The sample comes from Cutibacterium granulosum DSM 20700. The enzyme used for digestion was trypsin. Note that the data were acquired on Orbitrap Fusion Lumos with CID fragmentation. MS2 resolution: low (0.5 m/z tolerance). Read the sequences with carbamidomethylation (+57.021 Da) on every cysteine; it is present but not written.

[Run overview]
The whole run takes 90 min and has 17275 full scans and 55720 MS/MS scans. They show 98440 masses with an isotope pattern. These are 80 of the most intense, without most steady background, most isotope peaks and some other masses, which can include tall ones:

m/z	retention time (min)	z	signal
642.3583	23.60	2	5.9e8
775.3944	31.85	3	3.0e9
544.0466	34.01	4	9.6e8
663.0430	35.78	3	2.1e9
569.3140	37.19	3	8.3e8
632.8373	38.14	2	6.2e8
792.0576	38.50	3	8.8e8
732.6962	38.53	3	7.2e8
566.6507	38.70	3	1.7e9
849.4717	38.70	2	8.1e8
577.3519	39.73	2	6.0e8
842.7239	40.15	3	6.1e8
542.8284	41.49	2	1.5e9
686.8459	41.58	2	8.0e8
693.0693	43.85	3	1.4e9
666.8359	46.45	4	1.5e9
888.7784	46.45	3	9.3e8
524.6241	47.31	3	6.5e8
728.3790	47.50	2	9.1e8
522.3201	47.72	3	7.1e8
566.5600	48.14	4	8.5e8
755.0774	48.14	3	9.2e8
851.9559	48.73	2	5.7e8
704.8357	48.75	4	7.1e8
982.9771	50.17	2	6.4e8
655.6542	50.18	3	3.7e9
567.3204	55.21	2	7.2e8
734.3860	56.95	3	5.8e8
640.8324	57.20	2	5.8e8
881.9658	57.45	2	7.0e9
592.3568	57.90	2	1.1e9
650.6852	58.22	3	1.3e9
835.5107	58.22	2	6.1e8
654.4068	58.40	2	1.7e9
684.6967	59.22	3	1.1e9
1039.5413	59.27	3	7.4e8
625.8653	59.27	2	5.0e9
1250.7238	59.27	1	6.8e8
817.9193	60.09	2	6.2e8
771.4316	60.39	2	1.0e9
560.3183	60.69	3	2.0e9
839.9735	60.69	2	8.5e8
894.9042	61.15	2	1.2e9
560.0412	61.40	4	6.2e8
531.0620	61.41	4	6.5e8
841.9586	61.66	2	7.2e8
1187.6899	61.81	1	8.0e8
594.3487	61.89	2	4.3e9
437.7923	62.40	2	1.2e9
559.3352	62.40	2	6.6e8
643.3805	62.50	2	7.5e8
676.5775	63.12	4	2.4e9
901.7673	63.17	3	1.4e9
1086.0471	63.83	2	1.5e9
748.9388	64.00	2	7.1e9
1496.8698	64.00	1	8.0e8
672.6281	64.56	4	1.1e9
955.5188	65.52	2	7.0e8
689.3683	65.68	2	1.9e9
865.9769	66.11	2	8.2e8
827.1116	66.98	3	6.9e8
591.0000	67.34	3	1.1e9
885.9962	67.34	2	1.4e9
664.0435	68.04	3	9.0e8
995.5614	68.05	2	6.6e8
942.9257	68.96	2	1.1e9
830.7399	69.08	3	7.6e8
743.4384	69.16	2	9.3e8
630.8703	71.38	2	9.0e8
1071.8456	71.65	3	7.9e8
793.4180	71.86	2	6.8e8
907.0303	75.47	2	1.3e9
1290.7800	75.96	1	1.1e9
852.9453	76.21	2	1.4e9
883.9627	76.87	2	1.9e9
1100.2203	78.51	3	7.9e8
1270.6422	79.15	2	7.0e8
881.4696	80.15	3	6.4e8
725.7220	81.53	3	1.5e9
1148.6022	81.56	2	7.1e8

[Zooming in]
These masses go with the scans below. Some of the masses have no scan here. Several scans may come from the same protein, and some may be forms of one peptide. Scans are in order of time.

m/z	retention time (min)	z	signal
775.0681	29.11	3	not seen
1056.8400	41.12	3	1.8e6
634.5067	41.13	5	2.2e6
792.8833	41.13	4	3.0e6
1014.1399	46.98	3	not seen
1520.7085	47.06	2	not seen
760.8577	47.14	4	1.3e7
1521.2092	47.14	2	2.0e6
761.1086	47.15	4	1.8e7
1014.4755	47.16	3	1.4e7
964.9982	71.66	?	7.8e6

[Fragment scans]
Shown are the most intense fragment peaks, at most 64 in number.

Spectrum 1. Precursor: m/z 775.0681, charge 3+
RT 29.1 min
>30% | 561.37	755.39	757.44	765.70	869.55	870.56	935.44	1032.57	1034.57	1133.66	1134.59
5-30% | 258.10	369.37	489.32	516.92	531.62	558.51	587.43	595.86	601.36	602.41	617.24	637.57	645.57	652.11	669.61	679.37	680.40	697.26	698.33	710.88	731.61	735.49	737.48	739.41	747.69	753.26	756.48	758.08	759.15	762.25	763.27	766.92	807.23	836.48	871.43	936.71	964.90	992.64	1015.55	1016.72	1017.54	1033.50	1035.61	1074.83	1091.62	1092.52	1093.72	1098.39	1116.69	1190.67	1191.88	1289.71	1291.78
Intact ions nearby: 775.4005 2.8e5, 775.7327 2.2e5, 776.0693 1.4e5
Suggested sequence: not identified

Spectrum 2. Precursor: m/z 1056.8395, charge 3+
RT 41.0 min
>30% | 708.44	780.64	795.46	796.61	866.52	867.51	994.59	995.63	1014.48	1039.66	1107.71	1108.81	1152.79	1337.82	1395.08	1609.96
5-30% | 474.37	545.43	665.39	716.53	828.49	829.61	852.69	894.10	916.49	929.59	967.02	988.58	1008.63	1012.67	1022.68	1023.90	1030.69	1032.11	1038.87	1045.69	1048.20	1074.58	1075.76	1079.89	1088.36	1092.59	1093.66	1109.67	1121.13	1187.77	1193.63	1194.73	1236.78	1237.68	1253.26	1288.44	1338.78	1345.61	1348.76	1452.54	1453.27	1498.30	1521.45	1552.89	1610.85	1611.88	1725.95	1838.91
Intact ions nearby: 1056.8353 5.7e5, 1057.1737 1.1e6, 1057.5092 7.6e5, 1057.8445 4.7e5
Suggested sequence: KHDVNAYTYTHNDGSQTELQASYASVLR (0.99)
From: Cytochrome BD ubiquinol oxidase subunit I (L860_09385, A0A9X5R0J7)
Marked peaks: y4 (474.37), y5 (545.43), b6 (665.39), y6 (708.44), b13++ (780.64), y7 (795.46), y7 isotope (796.61), b7 (828.49), b15++ (852.69), y8 (866.52), y8 isotope (867.51), b16++ (916.49), b8 (929.59), b17++ (967.02), y18++ (988.58), y9 (994.59), y9 isotope (995.63), y27+++ (1014.48), b18-H2O++ (1022.68), b9-H2O (1074.58), b19++ (1088.36), b9 (1092.59), b9 isotope (1093.66), y10 (1107.71), y10 isotope (1108.81), b21++ (1187.77), b10 (1193.63), b10 isotope (1194.73), y11 (1236.78), y11 isotope (1237.68), y23++ (1288.44), y12 (1337.82), y12 isotope (1338.78), y24++ (1345.61), y25++ (1395.08), y26++ (1452.54), y14 (1552.89), y15 (1609.96), y15 isotope (1610.85), y17 (1838.91)

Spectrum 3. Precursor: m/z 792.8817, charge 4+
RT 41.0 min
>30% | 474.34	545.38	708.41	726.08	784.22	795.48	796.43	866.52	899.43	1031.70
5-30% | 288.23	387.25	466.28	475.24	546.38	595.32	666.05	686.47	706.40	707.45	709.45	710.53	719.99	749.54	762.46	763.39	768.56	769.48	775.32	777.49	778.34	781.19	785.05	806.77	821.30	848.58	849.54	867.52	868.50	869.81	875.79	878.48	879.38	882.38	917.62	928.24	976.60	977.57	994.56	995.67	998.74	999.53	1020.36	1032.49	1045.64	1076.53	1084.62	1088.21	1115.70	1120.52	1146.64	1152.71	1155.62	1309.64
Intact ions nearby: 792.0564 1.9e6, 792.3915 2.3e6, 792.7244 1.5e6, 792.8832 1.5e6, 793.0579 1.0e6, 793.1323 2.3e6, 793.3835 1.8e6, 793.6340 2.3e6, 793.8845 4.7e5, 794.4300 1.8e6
Same neutral mass as scan 2, at another charge and at about the same time. Recurring here: that scan's b19++, y4, y5, y6, y7, y8 and y9.
Suggested sequence: KHDVNAYTYTHNDGSQTELQASYASVLR (0.99)
From: Cytochrome BD ubiquinol oxidase subunit I (L860_09385, A0A9X5R0J7)
Marked peaks: y2 (288.23), y3 (387.25), y4 (474.34), y4 isotope (475.24), y5 (545.38), y5 isotope (546.38), b11++ (666.05), y6 (708.41), y6 isotope (709.45), b19+++ (726.08), y7 (795.48), y8 (866.52), y8 isotope (867.52), b24+++ (899.43), y9-H2O (976.60), y9 (994.56), y9 isotope (995.67), b18++ (1031.70), b19++ (1088.21), y20++ (1120.52)

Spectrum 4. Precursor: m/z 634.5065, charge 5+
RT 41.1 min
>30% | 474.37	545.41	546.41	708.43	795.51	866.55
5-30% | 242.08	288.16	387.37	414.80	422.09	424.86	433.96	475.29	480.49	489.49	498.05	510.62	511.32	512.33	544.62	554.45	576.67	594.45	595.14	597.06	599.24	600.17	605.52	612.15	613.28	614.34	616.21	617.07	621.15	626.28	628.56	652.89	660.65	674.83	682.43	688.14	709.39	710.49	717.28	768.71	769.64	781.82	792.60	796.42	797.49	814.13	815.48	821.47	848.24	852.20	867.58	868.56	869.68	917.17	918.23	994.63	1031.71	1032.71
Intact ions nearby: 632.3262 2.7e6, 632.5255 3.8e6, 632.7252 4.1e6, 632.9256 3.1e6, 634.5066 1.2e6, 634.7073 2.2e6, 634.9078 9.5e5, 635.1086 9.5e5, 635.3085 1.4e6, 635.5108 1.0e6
Same neutral mass as scan 2, in a different charge state and at about the same time. The peaks in common include that scan's y4, y5, y6, y7, y8 and y9.
Suggested sequence: KHDVNAYTYTHNDGSQTELQASYASVLR (0.99)
From: Cytochrome BD ubiquinol oxidase subunit I (L860_09385, A0A9X5R0J7)
Marked peaks: y2 (288.16), y3 (387.37), b7++ (414.80), y8++ (433.96), y4 (474.37), y4 isotope (475.29), b4 (480.49), y9++ (498.05), y5 (545.41), y5 isotope (546.41), y10++ (554.45), b5 (594.45), y6 (708.43), y6 isotope (709.39), y7 (795.51), y7 isotope (796.42), y8 (866.55), y8 isotope (867.58), y9 (994.63), b18++ (1031.71)

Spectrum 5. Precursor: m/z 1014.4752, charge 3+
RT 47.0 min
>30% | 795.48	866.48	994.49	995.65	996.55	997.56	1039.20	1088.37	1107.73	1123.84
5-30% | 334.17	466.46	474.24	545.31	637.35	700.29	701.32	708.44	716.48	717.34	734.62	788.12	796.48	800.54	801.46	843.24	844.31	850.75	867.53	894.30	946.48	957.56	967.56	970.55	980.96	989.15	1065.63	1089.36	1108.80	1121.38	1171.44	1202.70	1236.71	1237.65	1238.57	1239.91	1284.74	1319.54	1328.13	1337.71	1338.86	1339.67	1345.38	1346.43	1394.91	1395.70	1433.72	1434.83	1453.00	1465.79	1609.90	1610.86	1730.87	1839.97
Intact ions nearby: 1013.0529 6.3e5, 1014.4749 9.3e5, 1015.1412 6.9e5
Suggested sequence: HDVNAYTYTHNDGSQ[+0.9840]TELQASYASVLR (0.40); else HDVNAYTYTHNDGSQTELQASYASVLR as its M+1 isotope (0.25); else HDVNAYTYTHN[+0.9840]DGSQTELQASYASVLR (0.25)
From: Cytochrome BD ubiquinol oxidase subunit I (L860_09385, A0A9X5R0J7)
Marked peaks (first sequence): b3-H2O (334.17), y4 (474.24), y5 (545.31), b6 (700.29), y6 (708.44), b12++ (716.48), y7 (795.48), y7 isotope (796.48), y8 (866.48), y8 isotope (867.53), b8-H2O (946.48), y18++ (989.15), y9 (994.49), y9 isotope (995.65), y19++ (1039.20), b9 (1065.63), b19++ (1088.37), y10 (1107.73), y10 isotope (1108.80), y20++ (1121.38), b20++ (1123.84), y21++ (1171.44), y11 (1236.71), y11 isotope (1237.65), b23++ (1284.74), b24++ (1328.13), y12 (1337.71), y26++ (1453.00), y17 (1839.97)

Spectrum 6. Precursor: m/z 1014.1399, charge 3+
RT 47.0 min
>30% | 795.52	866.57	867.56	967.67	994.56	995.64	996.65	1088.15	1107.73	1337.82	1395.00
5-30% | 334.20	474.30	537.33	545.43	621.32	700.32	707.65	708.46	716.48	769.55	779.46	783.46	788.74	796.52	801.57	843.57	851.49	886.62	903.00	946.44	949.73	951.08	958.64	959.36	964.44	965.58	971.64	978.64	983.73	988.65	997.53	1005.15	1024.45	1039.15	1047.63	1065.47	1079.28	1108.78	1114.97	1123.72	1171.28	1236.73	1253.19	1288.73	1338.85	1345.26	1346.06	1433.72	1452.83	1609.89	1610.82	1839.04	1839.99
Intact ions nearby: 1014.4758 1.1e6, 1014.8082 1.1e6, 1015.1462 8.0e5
Against scan 4, the neutral mass is about 128.10 Da lighter. Recurring here: that scan's y4, y5, y6, y7, y8 and y9. Moved by the same mass, divided by the ion's charge: scan 4's b18++ to 967.67 (b17++ here).
Suggested sequence: HDVNAYTYTHNDGSQTELQASYASVLR (0.99)
From: Cytochrome BD ubiquinol oxidase subunit I (L860_09385, A0A9X5R0J7)
Marked peaks: b3-H2O (334.20), y4 (474.30), b5 (537.33), y5 (545.43), b6 (700.32), y6 (708.46), b12++ (716.48), b14-H2O++ (779.46), b7-H2O (783.46), b14++ (788.74), y7 (795.52), y7 isotope (796.52), b15-H2O++ (843.57), y8 (866.57), y8 isotope (867.56), b16++ (903.00), b8-H2O (946.44), b17-H2O++ (958.64), b8 (964.44), b8 isotope (965.58), b17++ (967.67), y18++ (988.65), y9 (994.56), y9 isotope (995.64), y19++ (1039.15), b9 (1065.47), b19-H2O++ (1079.28), b19++ (1088.15), y10 (1107.73), y10 isotope (1108.78), b20++ (1123.72), y21++ (1171.28), y11 (1236.73), y12 (1337.82), y12 isotope (1338.85), y24++ (1345.26), y25++ (1395.00), b26++ (1433.72), y15 (1609.89), y15 isotope (1610.82), y17 (1839.04), y17 isotope (1839.99)

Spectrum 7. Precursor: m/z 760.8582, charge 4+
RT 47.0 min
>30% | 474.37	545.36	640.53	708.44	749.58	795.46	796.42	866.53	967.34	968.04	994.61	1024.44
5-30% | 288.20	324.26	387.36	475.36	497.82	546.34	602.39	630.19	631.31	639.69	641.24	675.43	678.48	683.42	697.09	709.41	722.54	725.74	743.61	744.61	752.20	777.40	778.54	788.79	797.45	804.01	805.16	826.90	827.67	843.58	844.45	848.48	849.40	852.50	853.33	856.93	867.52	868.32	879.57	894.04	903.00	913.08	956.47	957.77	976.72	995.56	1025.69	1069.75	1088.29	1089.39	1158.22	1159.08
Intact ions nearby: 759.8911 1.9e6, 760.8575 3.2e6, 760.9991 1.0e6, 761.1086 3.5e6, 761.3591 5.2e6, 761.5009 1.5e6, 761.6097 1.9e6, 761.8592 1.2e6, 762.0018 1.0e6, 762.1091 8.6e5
The same neutral mass as scan 6, in a different charge state and at about the same time. Recurring here: that scan's b17++, b19++, y4, y5, y6, y7, y8 and y9.
Suggested sequence: HDVNAYTYTHNDGSQTELQASYASVLR (0.99)
From: Cytochrome BD ubiquinol oxidase subunit I (L860_09385, A0A9X5R0J7)
Marked peaks: y2 (288.20), a3 (324.26), y3 (387.36), y4 (474.37), y4 isotope (475.36), y9++ (497.82), y5 (545.36), y5 isotope (546.34), y6 (708.44), y6 isotope (709.41), b20+++ (749.58), y7 (795.46), y7 isotope (796.42), b15-H2O++ (843.58), y8-H2O (848.48), b15++ (852.50), y8 (866.53), y8 isotope (867.52), b16-H2O++ (894.04), b16++ (903.00), b17++ (967.34), y9 (994.61), y9 isotope (995.56), b18++ (1024.44), b19++ (1088.29), b21-H2O++ (1158.22)

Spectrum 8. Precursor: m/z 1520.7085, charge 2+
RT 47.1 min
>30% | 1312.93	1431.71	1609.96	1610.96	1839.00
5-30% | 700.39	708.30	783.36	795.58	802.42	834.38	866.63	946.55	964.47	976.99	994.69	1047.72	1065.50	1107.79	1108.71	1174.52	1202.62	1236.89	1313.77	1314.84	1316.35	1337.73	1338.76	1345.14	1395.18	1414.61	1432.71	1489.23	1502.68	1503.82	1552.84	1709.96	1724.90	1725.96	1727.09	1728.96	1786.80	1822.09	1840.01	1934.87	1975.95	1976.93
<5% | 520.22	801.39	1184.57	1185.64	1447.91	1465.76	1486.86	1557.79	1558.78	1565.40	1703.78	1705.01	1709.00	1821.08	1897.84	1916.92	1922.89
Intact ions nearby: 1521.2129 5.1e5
The same neutral mass as scan 7, in a different charge state and at about the same time. The peaks in common include that scan's y6, y7, y8 and y9.
Suggested sequence: HDVNAYTYTHNDGSQTELQASYASVLR (0.99)
From: Cytochrome BD ubiquinol oxidase subunit I (L860_09385, A0A9X5R0J7)
Marked peaks: b5-NH3 (520.22), b6 (700.39), y6 (708.30), b7-H2O (783.36), y7 (795.58), b7 (801.39), y8 (866.63), b8-H2O (946.55), b8 (964.47), y9 (994.69), b9-H2O (1047.72), b9 (1065.50), y10 (1107.79), y10 isotope (1108.71), a10 (1174.52), b10-H2O (1184.57), b10 (1202.62), y11 (1236.89), y12 (1337.73), y12 isotope (1338.76), y24++ (1345.14), b12-NH3 (1414.61), b12 (1431.71), b12 isotope (1432.71), y13-H2O (1447.91), y13 (1465.76), y14 (1552.84), b14-H2O (1557.79), b14-NH3 (1558.78), y15 (1609.96), y15 isotope (1610.96), b15 (1703.78), y16 (1724.90), y16 isotope (1725.96), b16-H2O (1786.80), y17-H2O (1821.08), y17-NH3 (1822.09), y17 (1839.00), y17 isotope (1840.01), b17-NH3 (1916.92), y18 (1975.95), y18 isotope (1976.93)

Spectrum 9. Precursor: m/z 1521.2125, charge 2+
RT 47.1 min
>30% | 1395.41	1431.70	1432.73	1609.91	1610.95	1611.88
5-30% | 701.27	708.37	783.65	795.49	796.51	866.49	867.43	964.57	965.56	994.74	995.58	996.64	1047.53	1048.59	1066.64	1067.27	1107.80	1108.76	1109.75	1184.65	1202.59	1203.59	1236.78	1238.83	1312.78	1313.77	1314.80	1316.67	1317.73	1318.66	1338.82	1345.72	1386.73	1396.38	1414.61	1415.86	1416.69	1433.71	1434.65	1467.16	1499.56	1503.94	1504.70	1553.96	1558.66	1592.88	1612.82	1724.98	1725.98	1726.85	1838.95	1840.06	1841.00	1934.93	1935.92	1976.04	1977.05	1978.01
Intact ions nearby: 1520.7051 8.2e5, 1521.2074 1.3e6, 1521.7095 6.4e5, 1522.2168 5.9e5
Suggested sequence: HDVNAYTYTHNDGSQTELQASYASVLR as its M+1 isotope (0.45); else HDVN[+0.9840]AYTYTHNDGSQTELQASYASVLR (0.20); else HDVNAYTYTHNDGSQ[+0.9840]TELQASYASVLR (0.10); else HDVNAYTYTHNDGSQTELQ[+0.9840]ASYASVLR (0.10)
The extra dalton could be deamidation or an isotope peak.
From: Cytochrome BD ubiquinol oxidase subunit I (L860_09385, A0A9X5R0J7)
Marked peaks (first sequence): y6 (708.37), y7 (795.49), y8 (866.49), y8 isotope (867.43), b8 (964.57), y9 (994.74), b9-H2O (1047.53), b9-NH3 (1048.59), y10 (1107.80), b10-H2O (1184.65), b10 (1202.59), y11 (1236.78), b11 (1316.67), b11 isotope (1317.73), b12-NH3 (1414.61), b12 (1431.70), b12 isotope (1432.73), b14-NH3 (1558.66), y15-NH3 (1592.88), y15 (1609.91), y16 (1724.98), y17 (1838.95), y18 (1976.04)

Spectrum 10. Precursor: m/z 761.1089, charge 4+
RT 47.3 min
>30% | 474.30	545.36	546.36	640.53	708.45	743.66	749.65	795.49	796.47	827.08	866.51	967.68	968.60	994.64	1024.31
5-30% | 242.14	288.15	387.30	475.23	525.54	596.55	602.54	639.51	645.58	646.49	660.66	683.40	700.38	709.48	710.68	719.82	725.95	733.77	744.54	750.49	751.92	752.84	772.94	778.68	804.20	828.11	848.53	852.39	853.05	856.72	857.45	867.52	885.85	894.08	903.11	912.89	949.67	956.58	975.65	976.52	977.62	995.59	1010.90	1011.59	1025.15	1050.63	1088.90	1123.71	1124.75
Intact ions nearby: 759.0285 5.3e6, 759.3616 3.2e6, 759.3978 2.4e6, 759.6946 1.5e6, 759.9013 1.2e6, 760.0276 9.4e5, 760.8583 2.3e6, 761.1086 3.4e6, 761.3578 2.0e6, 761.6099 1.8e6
Suggested sequence: HDVNAYTYTHNDGSQTELQASYASVLR as its M+1 isotope (0.95)
From: Cytochrome BD ubiquinol oxidase subunit I (L860_09385, A0A9X5R0J7)
Marked peaks: y2 (288.15), y3 (387.30), y4 (474.30), y4 isotope (475.23), y5 (545.36), y5 isotope (546.36), b6 (700.38), y6 (708.45), y6 isotope (709.48), y13++ (733.77), b20+++ (749.65), y7 (795.49), y7 isotope (796.47), y8-H2O (848.53), b15++ (852.39), y8 (866.51), y8 isotope (867.52), b16-H2O++ (894.08), b16++ (903.11), b17++ (967.68), y9-H2O (976.52), y9-H2O isotope (977.62), y9 (994.64), y9 isotope (995.59), b18++ (1024.31), b20++ (1123.71)

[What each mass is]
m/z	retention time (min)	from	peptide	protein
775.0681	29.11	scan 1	no label	-
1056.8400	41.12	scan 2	KHDVNAYTYTHNDGSQTELQASYASVLR	Cytochrome BD ubiquinol oxidase subunit I (A0A9X5R0J7)
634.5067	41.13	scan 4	KHDVNAYTYTHNDGSQTELQASYASVLR	Cytochrome BD ubiquinol oxidase subunit I (A0A9X5R0J7)
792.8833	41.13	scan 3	KHDVNAYTYTHNDGSQTELQASYASVLR	Cytochrome BD ubiquinol oxidase subunit I (A0A9X5R0J7)
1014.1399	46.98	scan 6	HDVNAYTYTHNDGSQTELQASYASVLR	Cytochrome BD ubiquinol oxidase subunit I (A0A9X5R0J7)
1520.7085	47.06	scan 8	HDVNAYTYTHNDGSQTELQASYASVLR	Cytochrome BD ubiquinol oxidase subunit I (A0A9X5R0J7)
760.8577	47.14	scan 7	HDVNAYTYTHNDGSQTELQASYASVLR	Cytochrome BD ubiquinol oxidase subunit I (A0A9X5R0J7)
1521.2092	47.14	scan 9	HDVNAYTYTHNDGSQTELQASYASVLR as its M+1 isotope (uncertain)	Cytochrome BD ubiquinol oxidase subunit I (A0A9X5R0J7)
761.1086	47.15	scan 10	HDVNAYTYTHNDGSQTELQASYASVLR as its M+1 isotope	Cytochrome BD ubiquinol oxidase subunit I (A0A9X5R0J7)
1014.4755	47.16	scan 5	HDVNAYTYTHNDGSQ[+0.9840]TELQASYASVLR (modification uncertain)	Cytochrome BD ubiquinol oxidase subunit I (A0A9X5R0J7)
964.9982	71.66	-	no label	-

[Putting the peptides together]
- Scans 2, 3, 4, 5, 6, 7, 8, 9 and 10: 2 peptides of Cytochrome BD ubiquinol oxidase subunit I (L860_09385, A0A9X5R0J7). These scans cover residues 323-350 of its 504 residues.